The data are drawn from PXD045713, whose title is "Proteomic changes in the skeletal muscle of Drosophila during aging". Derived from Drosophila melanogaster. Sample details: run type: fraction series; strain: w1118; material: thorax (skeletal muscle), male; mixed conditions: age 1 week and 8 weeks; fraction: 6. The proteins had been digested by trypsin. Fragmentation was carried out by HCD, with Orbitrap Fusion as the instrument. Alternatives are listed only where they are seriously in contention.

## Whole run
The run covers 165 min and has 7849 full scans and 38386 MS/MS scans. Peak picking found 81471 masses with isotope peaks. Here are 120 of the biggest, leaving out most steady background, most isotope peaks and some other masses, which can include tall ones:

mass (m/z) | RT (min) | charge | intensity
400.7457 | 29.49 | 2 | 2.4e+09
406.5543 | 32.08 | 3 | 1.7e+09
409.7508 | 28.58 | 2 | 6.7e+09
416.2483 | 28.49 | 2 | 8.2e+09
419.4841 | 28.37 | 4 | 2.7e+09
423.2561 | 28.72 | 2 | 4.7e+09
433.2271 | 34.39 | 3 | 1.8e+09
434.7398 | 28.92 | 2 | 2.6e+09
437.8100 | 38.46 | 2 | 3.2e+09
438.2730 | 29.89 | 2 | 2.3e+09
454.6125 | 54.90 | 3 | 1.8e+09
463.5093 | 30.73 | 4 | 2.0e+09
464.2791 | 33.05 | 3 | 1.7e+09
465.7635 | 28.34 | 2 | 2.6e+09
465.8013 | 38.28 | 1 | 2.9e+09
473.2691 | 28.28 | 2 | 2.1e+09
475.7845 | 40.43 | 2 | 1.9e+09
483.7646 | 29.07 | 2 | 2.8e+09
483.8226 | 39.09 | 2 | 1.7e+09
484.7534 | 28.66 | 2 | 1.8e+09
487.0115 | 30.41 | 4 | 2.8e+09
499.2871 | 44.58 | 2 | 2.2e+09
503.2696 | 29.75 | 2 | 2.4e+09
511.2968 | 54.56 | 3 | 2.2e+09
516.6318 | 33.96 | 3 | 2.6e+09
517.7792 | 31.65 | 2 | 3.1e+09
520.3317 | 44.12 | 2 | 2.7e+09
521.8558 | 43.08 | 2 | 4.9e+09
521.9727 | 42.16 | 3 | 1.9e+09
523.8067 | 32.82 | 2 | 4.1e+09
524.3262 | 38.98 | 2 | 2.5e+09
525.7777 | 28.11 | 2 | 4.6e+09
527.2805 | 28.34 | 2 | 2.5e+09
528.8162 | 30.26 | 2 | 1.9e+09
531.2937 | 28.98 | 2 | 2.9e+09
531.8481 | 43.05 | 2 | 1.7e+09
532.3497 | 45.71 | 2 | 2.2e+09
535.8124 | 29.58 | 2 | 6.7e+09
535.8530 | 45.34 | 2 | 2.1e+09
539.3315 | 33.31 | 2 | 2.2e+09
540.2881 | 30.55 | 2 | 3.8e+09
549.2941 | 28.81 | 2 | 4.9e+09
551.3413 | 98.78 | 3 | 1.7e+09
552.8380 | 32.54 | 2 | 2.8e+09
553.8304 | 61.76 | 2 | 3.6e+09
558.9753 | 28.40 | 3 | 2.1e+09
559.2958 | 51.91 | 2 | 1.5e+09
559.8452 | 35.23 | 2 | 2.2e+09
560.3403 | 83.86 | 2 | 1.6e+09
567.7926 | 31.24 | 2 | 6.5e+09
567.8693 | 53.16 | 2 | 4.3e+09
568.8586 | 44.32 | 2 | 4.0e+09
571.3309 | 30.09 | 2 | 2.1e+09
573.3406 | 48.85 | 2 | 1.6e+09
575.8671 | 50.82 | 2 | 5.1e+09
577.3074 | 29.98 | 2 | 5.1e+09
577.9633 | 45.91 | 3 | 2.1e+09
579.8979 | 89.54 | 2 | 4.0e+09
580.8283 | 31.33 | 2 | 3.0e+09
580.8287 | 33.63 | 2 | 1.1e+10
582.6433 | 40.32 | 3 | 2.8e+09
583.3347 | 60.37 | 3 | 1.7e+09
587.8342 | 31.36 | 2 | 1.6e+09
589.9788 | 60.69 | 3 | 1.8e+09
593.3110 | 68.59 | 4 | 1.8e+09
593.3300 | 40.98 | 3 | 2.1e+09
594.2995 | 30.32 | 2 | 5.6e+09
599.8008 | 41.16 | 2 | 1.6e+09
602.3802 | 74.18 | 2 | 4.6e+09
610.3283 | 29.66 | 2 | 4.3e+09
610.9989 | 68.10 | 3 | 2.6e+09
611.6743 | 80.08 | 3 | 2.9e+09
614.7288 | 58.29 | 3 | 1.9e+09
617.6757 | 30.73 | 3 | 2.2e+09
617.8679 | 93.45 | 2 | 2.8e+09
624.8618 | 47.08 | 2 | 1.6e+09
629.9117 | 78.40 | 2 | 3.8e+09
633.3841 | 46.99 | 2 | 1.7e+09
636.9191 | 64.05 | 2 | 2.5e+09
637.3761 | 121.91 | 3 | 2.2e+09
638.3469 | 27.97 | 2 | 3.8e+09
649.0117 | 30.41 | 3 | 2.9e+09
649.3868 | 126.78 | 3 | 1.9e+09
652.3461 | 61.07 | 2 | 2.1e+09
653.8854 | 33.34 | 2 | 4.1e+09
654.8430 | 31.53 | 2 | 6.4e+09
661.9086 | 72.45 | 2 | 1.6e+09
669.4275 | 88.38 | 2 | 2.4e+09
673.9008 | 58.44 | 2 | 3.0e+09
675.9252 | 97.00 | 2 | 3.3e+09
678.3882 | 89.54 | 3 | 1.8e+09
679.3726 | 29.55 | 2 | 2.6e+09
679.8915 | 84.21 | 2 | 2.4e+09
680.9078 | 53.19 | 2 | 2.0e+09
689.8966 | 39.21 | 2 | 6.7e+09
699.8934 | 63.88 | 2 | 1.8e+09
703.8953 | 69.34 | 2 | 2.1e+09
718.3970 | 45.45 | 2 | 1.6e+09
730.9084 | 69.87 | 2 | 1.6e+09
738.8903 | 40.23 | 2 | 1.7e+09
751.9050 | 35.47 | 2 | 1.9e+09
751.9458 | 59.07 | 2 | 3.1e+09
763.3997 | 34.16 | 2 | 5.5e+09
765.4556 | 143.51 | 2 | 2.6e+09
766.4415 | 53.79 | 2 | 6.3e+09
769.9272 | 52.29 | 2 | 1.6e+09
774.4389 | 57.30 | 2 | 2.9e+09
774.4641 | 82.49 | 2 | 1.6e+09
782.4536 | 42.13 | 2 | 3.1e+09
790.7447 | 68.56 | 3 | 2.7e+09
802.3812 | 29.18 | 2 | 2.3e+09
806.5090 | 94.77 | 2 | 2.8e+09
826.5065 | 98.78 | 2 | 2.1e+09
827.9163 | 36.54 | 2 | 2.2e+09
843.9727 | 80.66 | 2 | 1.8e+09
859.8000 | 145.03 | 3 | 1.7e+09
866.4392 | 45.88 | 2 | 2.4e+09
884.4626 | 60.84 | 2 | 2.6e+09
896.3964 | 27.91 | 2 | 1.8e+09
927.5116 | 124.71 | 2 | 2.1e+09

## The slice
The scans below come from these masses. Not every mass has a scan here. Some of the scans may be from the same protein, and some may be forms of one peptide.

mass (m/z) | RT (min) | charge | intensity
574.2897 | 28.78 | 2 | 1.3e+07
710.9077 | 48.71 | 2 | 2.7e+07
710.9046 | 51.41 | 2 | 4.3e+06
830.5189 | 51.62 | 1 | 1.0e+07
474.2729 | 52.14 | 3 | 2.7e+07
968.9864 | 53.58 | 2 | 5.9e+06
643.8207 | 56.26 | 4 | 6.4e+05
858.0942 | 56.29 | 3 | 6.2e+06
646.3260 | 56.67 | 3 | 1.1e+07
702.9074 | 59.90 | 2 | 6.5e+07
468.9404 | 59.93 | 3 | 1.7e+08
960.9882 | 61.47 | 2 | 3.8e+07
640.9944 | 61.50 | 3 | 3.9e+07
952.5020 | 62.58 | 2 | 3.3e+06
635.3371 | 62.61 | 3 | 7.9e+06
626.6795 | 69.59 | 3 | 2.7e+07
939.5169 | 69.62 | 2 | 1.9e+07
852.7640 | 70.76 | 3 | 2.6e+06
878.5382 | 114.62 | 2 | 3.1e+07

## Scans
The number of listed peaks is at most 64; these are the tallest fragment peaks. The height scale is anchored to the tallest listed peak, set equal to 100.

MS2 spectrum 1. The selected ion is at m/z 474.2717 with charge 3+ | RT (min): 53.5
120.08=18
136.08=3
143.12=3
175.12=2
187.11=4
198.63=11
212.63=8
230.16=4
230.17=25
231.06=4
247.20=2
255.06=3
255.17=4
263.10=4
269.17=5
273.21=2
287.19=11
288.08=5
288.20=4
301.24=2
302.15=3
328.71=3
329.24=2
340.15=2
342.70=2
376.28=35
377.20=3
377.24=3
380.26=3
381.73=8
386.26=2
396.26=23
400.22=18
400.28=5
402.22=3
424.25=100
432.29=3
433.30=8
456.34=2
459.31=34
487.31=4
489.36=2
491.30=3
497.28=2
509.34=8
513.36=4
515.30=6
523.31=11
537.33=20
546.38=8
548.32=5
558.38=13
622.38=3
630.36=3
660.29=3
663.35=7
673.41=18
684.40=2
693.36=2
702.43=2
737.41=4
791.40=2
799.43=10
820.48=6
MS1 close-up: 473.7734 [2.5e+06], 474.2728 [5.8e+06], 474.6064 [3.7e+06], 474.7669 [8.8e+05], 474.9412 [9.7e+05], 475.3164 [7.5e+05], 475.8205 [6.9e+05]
First choice: [TMT6plex]-GHIFDVM[Oxidation]K[TMT6plex] (confidence 0.99)
From: Malic enzyme (Men-b, E1JIZ4)
Peak labels: y(1) = 376.28, y(2) = 523.31, y(3) = 622.38, y(4) = 737.41, b(1) = 287.19, b(2) = 424.25, b(2)^2+ = 212.63, b(3) = 537.33, b(3)^2+ = 269.17, b(4) = 684.40, b(4)^2+ = 342.70, b(5) = 799.43, b(5)^2+ = 400.22, y(2)-CH4SO = 459.31, y(3)-CH4SO = 558.38, y(4)-CH4SO = 673.41, y(5)-CH4SO = 820.48, a(2) = 396.26, a(3) = 509.34, internal FD = 263.10, immonium F = 120.08, tag ion = 230.17

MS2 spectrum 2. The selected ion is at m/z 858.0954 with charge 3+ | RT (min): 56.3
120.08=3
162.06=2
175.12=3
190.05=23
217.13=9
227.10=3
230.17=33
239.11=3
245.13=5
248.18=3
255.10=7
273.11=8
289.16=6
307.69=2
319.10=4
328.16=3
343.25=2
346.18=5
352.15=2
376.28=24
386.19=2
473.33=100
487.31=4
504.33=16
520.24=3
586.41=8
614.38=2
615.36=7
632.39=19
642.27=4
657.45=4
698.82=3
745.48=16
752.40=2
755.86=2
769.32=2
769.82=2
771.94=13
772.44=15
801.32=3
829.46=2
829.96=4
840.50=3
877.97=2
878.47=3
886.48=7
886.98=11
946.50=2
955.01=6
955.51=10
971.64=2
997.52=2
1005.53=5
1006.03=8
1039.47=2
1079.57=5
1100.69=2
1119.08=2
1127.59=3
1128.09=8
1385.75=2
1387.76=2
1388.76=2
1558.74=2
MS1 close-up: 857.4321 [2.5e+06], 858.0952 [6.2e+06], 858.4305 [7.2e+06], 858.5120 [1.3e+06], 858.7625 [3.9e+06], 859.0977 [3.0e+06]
First choice: [Acetyl]-M[Oxidation]EPFTHNDGNRDELIIQQK[TMT6plex] (confidence 0.99)
From: Ubiquitin thioesterase otubain-like (CG4968, Q9VL00)
Peak labels: y(1) = 376.28, y(2) = 504.33, y(3) = 632.39, y(4) = 745.48, y(6) = 971.64, y(7) = 1100.69, y(11)^2+ = 771.94, y(12)^2+ = 829.46, y(13)^2+ = 886.48, y(14)^2+ = 955.01, y(15)^2+ = 1005.53, y(17)^2+ = 1127.59, b(1) = 190.05, b(2) = 319.10, b(6) = 801.32, y(2)-NH3 = 487.31, y(3)-H2O = 614.38, y(3)-NH3 = 615.36, y(13)-NH3^2+ = 877.97, y(14)-NH3^2+ = 946.50, y(17)-NH3^2+ = 1119.08, b(2)-CH4SO = 255.10, b(3)-CH4SO = 352.15, a(1) = 162.06, internal PFT-H2O = 328.16, internal PFT = 346.18, immonium F = 120.08, tag ion = 230.17, y(11)^2+ isotope = 772.44, y(12)^2+ isotope = 829.96, y(13)-NH3^2+ isotope = 878.47, y(13)^2+ isotope = 886.98, y(14)^2+ isotope = 955.51, y(15)^2+ isotope = 1006.03, y(17)^2+ isotope = 1128.09

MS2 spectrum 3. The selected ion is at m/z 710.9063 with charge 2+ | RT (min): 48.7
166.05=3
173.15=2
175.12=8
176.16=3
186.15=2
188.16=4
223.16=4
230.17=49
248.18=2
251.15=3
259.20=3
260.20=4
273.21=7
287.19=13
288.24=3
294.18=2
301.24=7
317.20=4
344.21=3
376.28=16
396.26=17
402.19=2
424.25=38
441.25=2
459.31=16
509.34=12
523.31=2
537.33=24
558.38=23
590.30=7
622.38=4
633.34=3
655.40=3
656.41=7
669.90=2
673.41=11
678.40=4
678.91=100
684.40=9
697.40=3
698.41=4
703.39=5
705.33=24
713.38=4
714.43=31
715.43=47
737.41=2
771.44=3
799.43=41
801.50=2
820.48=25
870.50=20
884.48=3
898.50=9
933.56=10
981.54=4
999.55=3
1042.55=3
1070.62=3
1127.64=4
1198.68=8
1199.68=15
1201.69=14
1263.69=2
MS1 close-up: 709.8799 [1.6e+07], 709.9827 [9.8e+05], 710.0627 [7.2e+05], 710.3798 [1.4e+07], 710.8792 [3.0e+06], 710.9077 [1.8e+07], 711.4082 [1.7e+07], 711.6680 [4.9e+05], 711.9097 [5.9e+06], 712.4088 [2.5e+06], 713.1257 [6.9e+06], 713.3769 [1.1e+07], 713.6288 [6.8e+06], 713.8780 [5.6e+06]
The same neutral mass as scan 1, in a different charge state, but 5 min earlier. Recurring here: scan 1's b(2), b(3), b(4), b(5), y(1), y(2), y(3) and y(4).
First choice: [TMT6plex]-GHIFDVM[Oxidation]K[TMT6plex] (confidence 0.99)
From: Malic enzyme (Men-b, E1JIZ4)
Peak labels: y(1) = 376.28, y(2) = 523.31, y(3) = 622.38, y(4) = 737.41, y(5) = 884.48, b(1) = 287.19, b(2) = 424.25, b(3) = 537.33, b(4) = 684.40, b(5) = 799.43, b(6) = 898.50, y(2)-CH4SO = 459.31, y(3)-CH4SO = 558.38, y(4)-CH4SO = 673.41, y(5)-CH4SO = 820.48, y(6)-CH4SO = 933.56, y(7)-CH4SO = 1070.62, b(7)-CH4SO = 981.54, a(1) = 259.20, a(2) = 396.26, a(3) = 509.34, a(4) = 656.41, a(5) = 771.44, a(6) = 870.50, precursor-CH4SO^2+ = 678.91, tag ion = 230.17

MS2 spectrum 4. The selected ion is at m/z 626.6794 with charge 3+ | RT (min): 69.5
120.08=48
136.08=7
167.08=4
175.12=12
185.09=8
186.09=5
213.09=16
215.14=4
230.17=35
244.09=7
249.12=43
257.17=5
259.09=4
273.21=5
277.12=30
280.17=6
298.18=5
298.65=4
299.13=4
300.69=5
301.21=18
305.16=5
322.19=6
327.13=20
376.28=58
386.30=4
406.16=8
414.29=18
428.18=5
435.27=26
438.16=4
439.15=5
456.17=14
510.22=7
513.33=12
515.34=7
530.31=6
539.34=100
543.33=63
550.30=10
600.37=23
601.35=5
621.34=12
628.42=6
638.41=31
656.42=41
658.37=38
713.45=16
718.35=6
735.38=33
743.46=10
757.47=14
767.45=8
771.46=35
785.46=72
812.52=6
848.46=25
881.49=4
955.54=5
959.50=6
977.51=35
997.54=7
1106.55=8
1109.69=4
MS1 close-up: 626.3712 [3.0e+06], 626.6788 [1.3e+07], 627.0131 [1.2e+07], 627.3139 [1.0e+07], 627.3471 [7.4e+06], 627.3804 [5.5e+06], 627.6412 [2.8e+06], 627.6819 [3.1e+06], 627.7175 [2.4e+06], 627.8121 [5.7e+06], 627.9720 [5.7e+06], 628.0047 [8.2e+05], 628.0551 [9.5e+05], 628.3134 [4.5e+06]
First choice: [TMT6plex]-AIELEPDNEVYK[TMT6plex] (confidence 0.99)
From: LD24721p (Sgt, Q9VJD4)
Peak labels: y(1) = 376.28, y(2) = 539.34, y(3) = 638.41, y(4) = 767.45, y(5) = 881.49, b(1) = 301.21, b(2) = 414.29, b(3) = 543.33, b(4) = 656.42, b(5) = 785.46, b(7) = 997.54, a(1) = 273.21, a(2) = 386.30, a(3) = 515.34, a(4) = 628.42, a(5) = 757.47, internal PD-CO = 185.09, internal PD = 213.09, internal NE = 244.09, internal PDN = 327.13, internal EPDN = 456.17, immonium Y = 136.08, tag ion = 230.17

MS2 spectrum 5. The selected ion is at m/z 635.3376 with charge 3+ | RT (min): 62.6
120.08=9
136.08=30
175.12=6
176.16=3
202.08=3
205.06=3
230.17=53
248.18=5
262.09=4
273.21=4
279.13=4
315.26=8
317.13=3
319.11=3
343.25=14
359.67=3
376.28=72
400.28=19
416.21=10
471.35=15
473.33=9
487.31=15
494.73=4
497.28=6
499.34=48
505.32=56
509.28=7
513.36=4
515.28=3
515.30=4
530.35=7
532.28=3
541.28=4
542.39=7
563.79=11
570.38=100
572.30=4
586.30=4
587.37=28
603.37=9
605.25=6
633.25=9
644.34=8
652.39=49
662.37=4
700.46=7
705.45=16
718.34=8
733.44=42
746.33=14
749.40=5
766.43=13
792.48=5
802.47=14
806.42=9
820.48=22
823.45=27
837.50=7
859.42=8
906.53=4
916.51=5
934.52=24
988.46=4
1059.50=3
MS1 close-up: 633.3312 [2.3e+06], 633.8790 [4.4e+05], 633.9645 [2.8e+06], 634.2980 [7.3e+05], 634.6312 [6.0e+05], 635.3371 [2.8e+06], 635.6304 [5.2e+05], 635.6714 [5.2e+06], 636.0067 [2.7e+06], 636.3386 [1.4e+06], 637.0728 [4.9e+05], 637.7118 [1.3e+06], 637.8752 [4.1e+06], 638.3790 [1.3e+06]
First choice: [TMT6plex]-LGVAYSNM[Oxidation]GNFEK[TMT6plex] (confidence 0.99)
From: LD24721p (Sgt, Q9VJD4)
Peak labels: y(1) = 376.28, y(2) = 505.32, y(3) = 652.39, y(4) = 766.43, y(5) = 823.45, b(1) = 343.25, b(2) = 400.28, b(3) = 499.34, b(4) = 570.38, b(5) = 733.44, b(6) = 820.48, b(7) = 934.52, y(2)-H2O = 487.31, y(4)-NH3 = 749.40, y(5)-NH3 = 806.42, b(6)-H2O = 802.47, b(7)-H2O = 916.51, a(1) = 315.26, a(3) = 471.35, a(4) = 542.39, a(5) = 705.45, a(6) = 792.48, a(7) = 906.53, internal SN = 202.08, internal M[Oxidation]G = 205.06, internal NM[Oxidation] = 262.09, internal NM[Oxidation]G = 319.11, immonium F = 120.08, immonium Y = 136.08, tag ion = 230.17

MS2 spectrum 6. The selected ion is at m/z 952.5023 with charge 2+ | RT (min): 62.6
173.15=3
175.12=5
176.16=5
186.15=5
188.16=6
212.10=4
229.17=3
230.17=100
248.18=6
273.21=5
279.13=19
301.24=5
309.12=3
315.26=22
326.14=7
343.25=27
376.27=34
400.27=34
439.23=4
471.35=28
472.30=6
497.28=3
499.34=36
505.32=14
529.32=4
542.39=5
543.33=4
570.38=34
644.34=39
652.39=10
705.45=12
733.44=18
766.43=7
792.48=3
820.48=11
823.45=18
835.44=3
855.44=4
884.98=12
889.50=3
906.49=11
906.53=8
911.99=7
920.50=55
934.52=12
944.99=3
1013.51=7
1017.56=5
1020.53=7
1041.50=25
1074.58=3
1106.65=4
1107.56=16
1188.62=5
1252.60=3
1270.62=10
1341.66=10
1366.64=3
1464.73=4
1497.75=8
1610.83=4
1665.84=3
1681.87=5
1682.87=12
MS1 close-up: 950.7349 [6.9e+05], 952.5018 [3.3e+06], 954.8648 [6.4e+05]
The same neutral mass as scan 5, at another charge and at about the same time. Shared peaks include that scan's b(5), b(6), b(7), y(1), y(2), y(3), y(4) and y(5).
First choice: [TMT6plex]-LGVAYSNM[Oxidation]GNFEK[TMT6plex] (confidence 0.99)
From: LD24721p (Sgt, Q9VJD4)
Peak labels: y(1) = 376.27, y(2) = 505.32, y(3) = 652.39, y(4) = 766.43, y(5) = 823.45, b(1) = 343.25, b(2) = 400.27, b(3) = 499.34, b(4) = 570.38, b(5) = 733.44, b(6) = 820.48, b(7) = 934.52, y(6)-CH4SO = 906.49, y(7)-CH4SO = 1020.53, y(8)-CH4SO = 1107.56, y(9)-CH4SO = 1270.62, y(10)-CH4SO = 1341.66, y(12)-CH4SO = 1497.75, b(8)-CH4SO = 1017.56, b(9)-CH4SO = 1074.58, b(10)-CH4SO = 1188.62, b(12)-CH4SO = 1464.73, a(1) = 315.26, a(3) = 471.35, a(4) = 542.39, a(5) = 705.45, a(6) = 792.48, a(7) = 906.53, precursor-CH4SO^2+ = 920.50, tag ion = 230.17

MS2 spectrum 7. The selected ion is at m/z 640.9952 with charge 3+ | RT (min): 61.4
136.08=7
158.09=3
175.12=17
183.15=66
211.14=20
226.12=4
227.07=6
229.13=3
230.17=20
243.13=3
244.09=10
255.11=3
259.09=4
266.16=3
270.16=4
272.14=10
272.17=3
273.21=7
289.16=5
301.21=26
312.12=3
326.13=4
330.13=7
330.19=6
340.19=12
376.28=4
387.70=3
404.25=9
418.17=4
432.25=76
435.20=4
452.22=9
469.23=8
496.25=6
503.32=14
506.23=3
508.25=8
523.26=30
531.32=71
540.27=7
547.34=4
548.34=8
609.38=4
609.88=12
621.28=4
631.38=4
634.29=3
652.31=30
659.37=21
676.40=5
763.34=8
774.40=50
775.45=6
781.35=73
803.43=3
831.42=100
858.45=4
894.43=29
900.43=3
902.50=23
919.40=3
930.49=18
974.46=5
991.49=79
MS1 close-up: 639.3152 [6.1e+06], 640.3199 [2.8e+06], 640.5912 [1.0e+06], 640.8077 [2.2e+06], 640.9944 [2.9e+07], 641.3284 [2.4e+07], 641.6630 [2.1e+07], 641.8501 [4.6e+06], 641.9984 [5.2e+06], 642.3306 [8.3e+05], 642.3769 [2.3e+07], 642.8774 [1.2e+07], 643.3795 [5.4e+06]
First choice: [TMT6plex]-AMVQDGVPIEEAYNR (confidence 0.99)
From: Malic enzyme (Men-b, E1JIZ4)
Peak labels: y(1) = 175.12, y(2) = 289.16, y(3) = 452.22, y(4) = 523.26, y(5) = 652.31, y(6) = 781.35, y(7) = 894.43, y(8) = 991.49, y(8)^2+ = 496.25, b(1) = 301.21, b(2) = 432.25, b(3) = 531.32, b(4) = 659.37, b(5) = 774.40, b(6) = 831.42, b(7) = 930.49, y(1)-NH3 = 158.09, y(2)-NH3 = 272.14, y(3)-NH3 = 435.20, y(4)-NH3 = 506.23, y(5)-H2O = 634.29, y(6)-H2O = 763.34, y(8)-NH3 = 974.46, a(1) = 273.21, a(2) = 404.25, a(3) = 503.32, a(4) = 631.38, a(6) = 803.43, a(7) = 902.50, internal PI-CO = 183.15, internal PI = 211.14, internal IE = 243.13, internal QD = 244.09, internal EE = 259.09, internal EEA-H2O = 312.12, internal EEA = 330.13, internal PIE = 340.19, internal PIEE = 469.23, internal PIEEA = 540.27, immonium Y = 136.08, tag ion = 230.17

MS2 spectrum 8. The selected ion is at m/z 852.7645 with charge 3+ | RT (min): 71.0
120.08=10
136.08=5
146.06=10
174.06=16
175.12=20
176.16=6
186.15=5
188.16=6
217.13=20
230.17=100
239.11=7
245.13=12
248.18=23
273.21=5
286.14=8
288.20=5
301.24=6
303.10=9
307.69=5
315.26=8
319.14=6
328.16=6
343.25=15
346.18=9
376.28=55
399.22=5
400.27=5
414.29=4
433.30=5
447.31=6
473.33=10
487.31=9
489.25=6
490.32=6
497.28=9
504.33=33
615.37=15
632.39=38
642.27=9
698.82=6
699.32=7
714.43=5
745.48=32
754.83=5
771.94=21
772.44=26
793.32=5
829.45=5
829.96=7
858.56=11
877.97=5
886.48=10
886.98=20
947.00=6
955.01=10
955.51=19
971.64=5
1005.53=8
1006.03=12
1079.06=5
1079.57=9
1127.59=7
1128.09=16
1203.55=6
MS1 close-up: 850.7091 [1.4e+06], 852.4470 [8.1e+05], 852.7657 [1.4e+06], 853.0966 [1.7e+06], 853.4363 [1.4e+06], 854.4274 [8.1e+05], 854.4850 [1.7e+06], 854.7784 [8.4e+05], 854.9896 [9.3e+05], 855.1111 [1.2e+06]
Relative to scan 2, this peptide measures about 15.99 Da lighter. Recurring here: that scan's y(4), y(6), y(11)^2+, y(12)^2+, y(13)^2+, y(14)^2+, y(15)^2+ and y(17)^2+. Shifted by that mass: scan 2's b(1) to 174.06, b(2) to 303.10.
First choice: [Acetyl]-MEPFTHNDGNRDELIIQQK[TMT6plex] (confidence 0.99)
From: Ubiquitin thioesterase otubain-like (CG4968, Q9VL00)
Peak labels: y(1) = 376.28, y(2) = 504.33, y(3) = 632.39, y(4) = 745.48, y(5) = 858.56, y(6) = 971.64, y(11)^2+ = 771.94, y(12)^2+ = 829.45, y(13)^2+ = 886.48, y(14)^2+ = 955.01, y(15)^2+ = 1005.53, y(16)^2+ = 1079.06, y(17)^2+ = 1127.59, b(1) = 174.06, b(2) = 303.10, b(13)^2+ = 793.32, y(2)-NH3 = 487.31, y(3)-NH3 = 615.37, y(13)-NH3^2+ = 877.97, a(1) = 146.06, internal PFT-H2O = 328.16, internal PFT = 346.18, immonium F = 120.08, tag ion = 230.17, y(11)^2+ isotope = 772.44, y(12)^2+ isotope = 829.96, y(13)^2+ isotope = 886.98, y(14)^2+ isotope = 955.51, y(15)^2+ isotope = 1006.03, y(16)^2+ isotope = 1079.57, y(17)^2+ isotope = 1128.09

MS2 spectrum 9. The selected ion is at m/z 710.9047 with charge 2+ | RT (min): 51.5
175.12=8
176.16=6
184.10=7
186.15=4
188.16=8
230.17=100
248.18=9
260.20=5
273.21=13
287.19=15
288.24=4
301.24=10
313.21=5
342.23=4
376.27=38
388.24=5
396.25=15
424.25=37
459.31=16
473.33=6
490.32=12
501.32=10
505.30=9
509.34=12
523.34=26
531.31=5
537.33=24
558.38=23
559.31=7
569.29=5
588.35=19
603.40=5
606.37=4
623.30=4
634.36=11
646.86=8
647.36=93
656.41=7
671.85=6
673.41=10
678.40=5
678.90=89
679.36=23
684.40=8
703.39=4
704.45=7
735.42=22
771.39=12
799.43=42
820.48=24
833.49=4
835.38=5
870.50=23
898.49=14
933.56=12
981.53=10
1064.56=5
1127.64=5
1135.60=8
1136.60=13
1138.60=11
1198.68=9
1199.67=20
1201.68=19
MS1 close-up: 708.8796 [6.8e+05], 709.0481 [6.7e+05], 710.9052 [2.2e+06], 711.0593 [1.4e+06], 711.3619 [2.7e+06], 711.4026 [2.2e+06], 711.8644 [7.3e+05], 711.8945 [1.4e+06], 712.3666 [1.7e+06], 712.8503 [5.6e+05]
The same neutral mass as scan 1, in a different charge state, but 2 min earlier. Shared peaks include that scan's b(1), b(2), b(3), b(4), b(5) and y(1).
First choice: [TMT6plex]-GHIFDVM[Oxidation]K[TMT6plex] (confidence 0.99)
From: Malic enzyme (Men-b, E1JIZ4)
Peak labels: y(1) = 376.27, b(1) = 287.19, b(2) = 424.25, b(3) = 537.33, b(4) = 684.40, b(5) = 799.43, b(6) = 898.49, y(2)-CH4SO = 459.31, y(2)-H2O = 505.30, y(3)-CH4SO = 558.38, y(4)-CH4SO = 673.41, y(5)-CH4SO = 820.48, y(6)-CH4SO = 933.56, b(7)-CH4SO = 981.53, a(2) = 396.25, a(3) = 509.34, a(4) = 656.41, a(6) = 870.50, precursor-CH4SO^2+ = 678.90, tag ion = 230.17

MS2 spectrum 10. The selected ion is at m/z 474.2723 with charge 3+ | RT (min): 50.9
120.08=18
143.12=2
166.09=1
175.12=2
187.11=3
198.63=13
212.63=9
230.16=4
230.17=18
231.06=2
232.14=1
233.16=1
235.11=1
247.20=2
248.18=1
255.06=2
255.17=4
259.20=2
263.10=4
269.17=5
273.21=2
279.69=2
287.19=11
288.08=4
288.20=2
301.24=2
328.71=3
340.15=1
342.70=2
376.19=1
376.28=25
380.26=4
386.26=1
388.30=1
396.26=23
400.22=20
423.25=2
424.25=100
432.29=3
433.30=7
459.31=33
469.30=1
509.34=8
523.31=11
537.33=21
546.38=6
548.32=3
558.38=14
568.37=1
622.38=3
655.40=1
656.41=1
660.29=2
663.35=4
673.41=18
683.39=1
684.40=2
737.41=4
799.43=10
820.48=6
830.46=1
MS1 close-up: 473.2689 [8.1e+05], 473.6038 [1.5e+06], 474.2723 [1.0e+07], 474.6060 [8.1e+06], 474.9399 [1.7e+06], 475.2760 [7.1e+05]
Same neutral mass as scan 9, in a different charge state. Shared peaks include that scan's b(1), b(2), b(3), b(4), b(5) and y(1).
First choice: [TMT6plex]-GHIFDVM[Oxidation]K[TMT6plex] (confidence 0.99)
From: Malic enzyme (Men-b, E1JIZ4)
Peak labels: y(1) = 376.28, y(2) = 523.31, y(3) = 622.38, y(4) = 737.41, b(1) = 287.19, b(2) = 424.25, b(2)^2+ = 212.63, b(3) = 537.33, b(3)^2+ = 269.17, b(4) = 684.40, b(4)^2+ = 342.70, b(5) = 799.43, b(5)^2+ = 400.22, y(2)-CH4SO = 459.31, y(3)-CH4SO = 558.38, y(4)-CH4SO = 673.41, y(5)-CH4SO = 820.48, a(1) = 259.20, a(2) = 396.26, a(3) = 509.34, a(4) = 656.41, internal FD-CO = 235.11, internal FD = 263.10, internal IFD = 376.19, immonium F = 120.08, tag ion = 230.17

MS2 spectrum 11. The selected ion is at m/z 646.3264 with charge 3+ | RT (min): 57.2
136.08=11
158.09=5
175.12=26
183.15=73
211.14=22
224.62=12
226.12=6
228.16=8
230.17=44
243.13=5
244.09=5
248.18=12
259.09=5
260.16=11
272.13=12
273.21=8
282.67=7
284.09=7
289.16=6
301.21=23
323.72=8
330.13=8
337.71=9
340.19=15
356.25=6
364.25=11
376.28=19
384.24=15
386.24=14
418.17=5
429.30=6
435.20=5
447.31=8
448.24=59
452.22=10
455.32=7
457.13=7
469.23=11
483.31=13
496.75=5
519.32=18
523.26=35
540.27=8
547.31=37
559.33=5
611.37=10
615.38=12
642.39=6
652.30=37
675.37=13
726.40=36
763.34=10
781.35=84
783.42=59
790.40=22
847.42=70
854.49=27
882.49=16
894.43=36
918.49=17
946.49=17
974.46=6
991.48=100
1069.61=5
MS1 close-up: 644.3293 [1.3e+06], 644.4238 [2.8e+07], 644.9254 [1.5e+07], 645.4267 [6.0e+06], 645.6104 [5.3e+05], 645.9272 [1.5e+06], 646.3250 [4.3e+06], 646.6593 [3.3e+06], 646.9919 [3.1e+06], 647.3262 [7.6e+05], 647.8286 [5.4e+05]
Compared with scan 7, the neutral mass is about 15.99 Da heavier. Shared peaks include scan 7's y(1), y(2), y(3), y(4), y(5), y(6), y(7) and y(8). Shifted by that mass: that scan's b(2) to 448.24, b(3) to 547.31, b(4) to 675.37, b(5) to 790.40, b(6) to 847.42.
First choice: [TMT6plex]-AM[Oxidation]VQDGVPIEEAYNR (confidence 0.99)
From: Malic enzyme (Men-b, E1JIZ4)
Peak labels: y(1) = 175.12, y(2) = 289.16, y(3) = 452.22, y(4) = 523.26, y(5) = 652.30, y(6) = 781.35, y(7) = 894.43, y(8) = 991.48, b(1) = 301.21, b(2) = 448.24, b(3) = 547.31, b(4) = 675.37, b(5) = 790.40, b(6) = 847.42, b(7) = 946.49, y(1)-NH3 = 158.09, y(2)-NH3 = 272.13, y(3)-NH3 = 435.20, y(6)-H2O = 763.34, y(8)-NH3 = 974.46, b(2)-CH4SO = 384.24, b(3)-CH4SO = 483.31, b(4)-CH4SO = 611.37, b(5)-CH4SO = 726.40, b(6)-CH4SO = 783.42, b(7)-CH4SO = 882.49, a(1) = 273.21, a(3) = 519.32, a(7) = 918.49, internal PI-CO = 183.15, internal PI = 211.14, internal IE = 243.13, internal QD = 244.09, internal EE = 259.09, internal EEA = 330.13, internal PIE = 340.19, internal PIEE = 469.23, internal PIEEA = 540.27, immonium Y = 136.08, tag ion = 230.17

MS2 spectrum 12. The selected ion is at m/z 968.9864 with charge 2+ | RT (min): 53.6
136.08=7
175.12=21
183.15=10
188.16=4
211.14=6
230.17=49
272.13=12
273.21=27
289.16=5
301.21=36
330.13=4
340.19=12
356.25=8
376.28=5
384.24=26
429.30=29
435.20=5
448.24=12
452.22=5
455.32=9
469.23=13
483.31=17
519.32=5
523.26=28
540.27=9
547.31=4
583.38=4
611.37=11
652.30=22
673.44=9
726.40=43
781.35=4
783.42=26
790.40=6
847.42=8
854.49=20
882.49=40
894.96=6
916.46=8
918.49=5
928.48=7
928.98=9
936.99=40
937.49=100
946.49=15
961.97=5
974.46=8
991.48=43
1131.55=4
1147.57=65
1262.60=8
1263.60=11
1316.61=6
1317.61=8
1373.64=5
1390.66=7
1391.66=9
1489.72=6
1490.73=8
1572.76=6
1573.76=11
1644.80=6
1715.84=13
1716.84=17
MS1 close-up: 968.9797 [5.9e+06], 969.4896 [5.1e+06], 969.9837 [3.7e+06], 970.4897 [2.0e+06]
The same neutral mass as scan 11, in a different charge state, but 4 min earlier. The peaks in common include that scan's b(7), y(1), y(2), y(3), y(4), y(5), y(6) and y(8).
First choice: [TMT6plex]-AM[Oxidation]VQDGVPIEEAYNR (confidence 0.99)
From: Malic enzyme (Men-b, E1JIZ4)
Peak labels: y(1) = 175.12, y(2) = 289.16, y(3) = 452.22, y(4) = 523.26, y(5) = 652.30, y(6) = 781.35, y(8) = 991.48, y(10) = 1147.57, y(11) = 1262.60, y(12) = 1390.66, y(13) = 1489.72, b(1) = 301.21, b(2) = 448.24, b(3) = 547.31, b(5) = 790.40, b(6) = 847.42, b(7) = 946.49, y(2)-NH3 = 272.13, y(3)-NH3 = 435.20, y(8)-NH3 = 974.46, y(12)-NH3 = 1373.64, y(14)-CH4SO = 1572.76, b(2)-CH4SO = 384.24, b(3)-CH4SO = 483.31, b(4)-CH4SO = 611.37, b(5)-CH4SO = 726.40, b(6)-CH4SO = 783.42, b(7)-CH4SO = 882.49, b(7)-H2O = 928.48, a(1) = 273.21, a(3) = 519.32, a(7) = 918.49, precursor-CH4SO^2+ = 936.99, internal EEA = 330.13, internal PIE = 340.19, internal PIEE = 469.23, internal PIEEA = 540.27, immonium Y = 136.08, tag ion = 230.17, y(11) isotope = 1263.60, y(12) isotope = 1391.66, y(13) isotope = 1490.73, y(14)-CH4SO isotope = 1573.76

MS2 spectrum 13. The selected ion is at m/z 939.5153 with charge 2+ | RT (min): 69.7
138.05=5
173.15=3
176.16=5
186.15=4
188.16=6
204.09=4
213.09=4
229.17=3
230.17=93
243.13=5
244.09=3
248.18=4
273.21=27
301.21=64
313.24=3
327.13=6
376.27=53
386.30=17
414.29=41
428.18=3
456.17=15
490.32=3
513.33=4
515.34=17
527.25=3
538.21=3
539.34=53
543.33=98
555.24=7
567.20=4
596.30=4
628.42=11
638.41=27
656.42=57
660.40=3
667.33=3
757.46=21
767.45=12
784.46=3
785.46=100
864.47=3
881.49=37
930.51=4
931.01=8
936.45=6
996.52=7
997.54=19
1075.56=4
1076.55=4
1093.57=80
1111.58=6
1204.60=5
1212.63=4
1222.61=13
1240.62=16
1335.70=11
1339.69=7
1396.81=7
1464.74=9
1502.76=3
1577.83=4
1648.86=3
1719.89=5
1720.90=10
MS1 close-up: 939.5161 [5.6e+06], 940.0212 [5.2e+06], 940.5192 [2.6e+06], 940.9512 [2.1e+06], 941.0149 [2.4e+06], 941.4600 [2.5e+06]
The same neutral mass as scan 4, in a different charge state and at about the same time. Recurring here: scan 4's b(4), b(5), b(7), y(1), y(2), y(3), y(4) and y(5).
First choice: [TMT6plex]-AIELEPDNEVYK[TMT6plex] (confidence 0.99)
From: LD24721p (Sgt, Q9VJD4)
Peak labels: y(1) = 376.27, y(2) = 539.34, y(3) = 638.41, y(4) = 767.45, y(5) = 881.49, y(6) = 996.52, y(7) = 1093.57, y(8) = 1222.61, y(9) = 1335.70, y(10) = 1464.74, y(11) = 1577.83, b(1) = 301.21, b(2) = 414.29, b(3) = 543.33, b(4) = 656.42, b(5) = 785.46, b(7) = 997.54, b(8) = 1111.58, b(9) = 1240.62, b(10) = 1339.69, b(11) = 1502.76, y(5)-NH3 = 864.47, y(7)-H2O = 1075.56, y(7)-NH3 = 1076.55, y(8)-H2O = 1204.60, a(1) = 273.21, a(2) = 386.30, a(3) = 515.34, a(4) = 628.42, a(5) = 757.46, a(9) = 1212.63, precursor-H2O^2+ = 930.51, precursor-NH3^2+ = 931.01, internal PD = 213.09, internal IE = 243.13, internal NE = 244.09, internal PDN = 327.13, internal EPDN = 456.17, internal PDNEV = 555.24, tag ion = 230.17

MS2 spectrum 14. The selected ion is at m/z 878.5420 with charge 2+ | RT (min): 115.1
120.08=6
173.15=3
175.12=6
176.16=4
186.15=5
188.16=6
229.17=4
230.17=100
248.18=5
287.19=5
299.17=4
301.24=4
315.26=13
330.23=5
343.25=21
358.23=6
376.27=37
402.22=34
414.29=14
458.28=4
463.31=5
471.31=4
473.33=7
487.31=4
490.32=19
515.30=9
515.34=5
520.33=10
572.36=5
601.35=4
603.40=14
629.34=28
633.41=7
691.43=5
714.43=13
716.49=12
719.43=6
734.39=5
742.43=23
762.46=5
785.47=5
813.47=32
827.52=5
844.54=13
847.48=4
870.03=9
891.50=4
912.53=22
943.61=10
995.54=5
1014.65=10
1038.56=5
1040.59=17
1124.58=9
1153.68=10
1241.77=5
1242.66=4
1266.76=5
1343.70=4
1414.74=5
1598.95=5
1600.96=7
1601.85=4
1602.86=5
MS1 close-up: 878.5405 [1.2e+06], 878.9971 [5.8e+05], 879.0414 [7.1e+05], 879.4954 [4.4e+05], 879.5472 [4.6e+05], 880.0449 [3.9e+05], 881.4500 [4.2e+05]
First choice: [TMT6plex]-GDINLAVQLLNK[TMT6plex] (confidence 0.99)
From: RE66761p (Tom70, Q8MT29)
Peak labels: y(1) = 376.27, y(2) = 490.32, y(3) = 603.40, y(4) = 716.49, y(5) = 844.54, y(6) = 943.61, y(7) = 1014.65, y(9) = 1241.77, b(1) = 287.19, b(2) = 402.22, b(3) = 515.30, b(4) = 629.34, b(5) = 742.43, b(6) = 813.47, b(7) = 912.53, b(8) = 1040.59, b(9) = 1153.68, b(10) = 1266.76, y(5)-NH3 = 827.52, a(3) = 487.31, a(4) = 601.35, a(5) = 714.43, a(6) = 785.47, precursor-NH3^2+ = 870.03, internal NLA = 299.17, tag ion = 230.17

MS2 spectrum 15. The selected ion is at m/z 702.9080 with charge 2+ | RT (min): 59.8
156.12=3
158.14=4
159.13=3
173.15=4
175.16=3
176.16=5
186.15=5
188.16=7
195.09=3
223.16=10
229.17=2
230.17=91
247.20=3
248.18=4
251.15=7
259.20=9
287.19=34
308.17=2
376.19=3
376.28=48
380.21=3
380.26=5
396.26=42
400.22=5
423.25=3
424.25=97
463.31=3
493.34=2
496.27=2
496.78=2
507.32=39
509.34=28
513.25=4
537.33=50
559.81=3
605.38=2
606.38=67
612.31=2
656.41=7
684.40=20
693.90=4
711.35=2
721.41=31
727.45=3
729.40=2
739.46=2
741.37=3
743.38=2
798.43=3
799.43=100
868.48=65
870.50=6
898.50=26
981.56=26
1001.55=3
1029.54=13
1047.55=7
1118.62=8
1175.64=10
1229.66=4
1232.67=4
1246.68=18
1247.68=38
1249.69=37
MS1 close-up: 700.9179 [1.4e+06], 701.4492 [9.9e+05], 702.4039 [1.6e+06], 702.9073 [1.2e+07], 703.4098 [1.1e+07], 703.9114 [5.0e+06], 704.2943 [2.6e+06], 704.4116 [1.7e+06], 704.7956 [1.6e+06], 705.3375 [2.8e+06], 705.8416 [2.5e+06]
Against scan 1, the neutral mass is about 15.99 Da lighter. Shared peaks include that scan's b(1), b(2), b(3), b(4), b(5), b(5)^2+ and y(1). Shifted by that mass: that scan's y(2) to 507.32, y(3) to 606.38, y(4) to 721.41.
First choice: [TMT6plex]-GHIFDVMK[TMT6plex] (confidence 0.99)
From: Malic enzyme (Men-b, E1JIZ4)
Peak labels: y(1) = 376.28, y(2) = 507.32, y(3) = 606.38, y(4) = 721.41, y(5) = 868.48, y(6) = 981.56, y(7) = 1118.62, y(7)^2+ = 559.81, b(1) = 287.19, b(2) = 424.25, b(3) = 537.33, b(4) = 684.40, b(5) = 799.43, b(5)^2+ = 400.22, b(6) = 898.50, b(7) = 1029.54, a(1) = 259.20, a(2) = 396.26, a(3) = 509.34, a(4) = 656.41, a(6) = 870.50, a(7) = 1001.55, precursor-H2O^2+ = 693.90, internal HI-CO = 223.16, internal HI = 251.15, internal IFD = 376.19, internal HIFD = 513.25, tag ion = 230.17

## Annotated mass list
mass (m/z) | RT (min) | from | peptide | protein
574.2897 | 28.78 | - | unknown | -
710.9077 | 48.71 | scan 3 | [TMT6plex]-GHIFDVM[Oxidation]K[TMT6plex] | Men-b
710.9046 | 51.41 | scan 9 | [TMT6plex]-GHIFDVM[Oxidation]K[TMT6plex] | Men-b
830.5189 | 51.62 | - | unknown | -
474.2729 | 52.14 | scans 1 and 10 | [TMT6plex]-GHIFDVM[Oxidation]K[TMT6plex] | Men-b
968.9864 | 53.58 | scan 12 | [TMT6plex]-AM[Oxidation]VQDGVPIEEAYNR | Men-b
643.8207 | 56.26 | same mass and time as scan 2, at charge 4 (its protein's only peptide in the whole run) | [Acetyl]-M[Oxidation]EPFTHNDGNRDELIIQQK[TMT6plex] | CG4968 (rests on one peptide)
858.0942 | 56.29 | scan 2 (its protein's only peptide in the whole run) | [Acetyl]-M[Oxidation]EPFTHNDGNRDELIIQQK[TMT6plex] | CG4968 (rests on one peptide)
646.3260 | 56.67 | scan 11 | [TMT6plex]-AM[Oxidation]VQDGVPIEEAYNR | Men-b
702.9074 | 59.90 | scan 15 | [TMT6plex]-GHIFDVMK[TMT6plex] | Men-b
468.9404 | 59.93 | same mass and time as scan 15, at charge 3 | [TMT6plex]-GHIFDVMK[TMT6plex] | Men-b
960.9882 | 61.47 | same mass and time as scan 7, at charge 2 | [TMT6plex]-AMVQDGVPIEEAYNR | Men-b
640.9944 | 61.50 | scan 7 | [TMT6plex]-AMVQDGVPIEEAYNR | Men-b
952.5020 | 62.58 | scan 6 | [TMT6plex]-LGVAYSNM[Oxidation]GNFEK[TMT6plex] | Sgt
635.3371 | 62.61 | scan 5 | [TMT6plex]-LGVAYSNM[Oxidation]GNFEK[TMT6plex] | Sgt
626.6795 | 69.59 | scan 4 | [TMT6plex]-AIELEPDNEVYK[TMT6plex] | Sgt
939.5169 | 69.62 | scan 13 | [TMT6plex]-AIELEPDNEVYK[TMT6plex] | Sgt
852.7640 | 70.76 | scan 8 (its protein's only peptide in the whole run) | [Acetyl]-MEPFTHNDGNRDELIIQQK[TMT6plex] | CG4968 (rests on one peptide)
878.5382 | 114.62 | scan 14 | [TMT6plex]-GDINLAVQLLNK[TMT6plex] | Tom70

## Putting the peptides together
- Scans 1, 3, 7, 9, 10, 11, 12 and 15: 2 peptides of Malic enzyme (Men-b, E1JIZ4). These scans cover residues 169-176 and 354-368 of its 624 residues.
- Scans 4, 5, 6 and 13: 2 peptides of LD24721p (Sgt, Q9VJD4). These scans cover residues 190-202 and 210-221 of its 331 residues.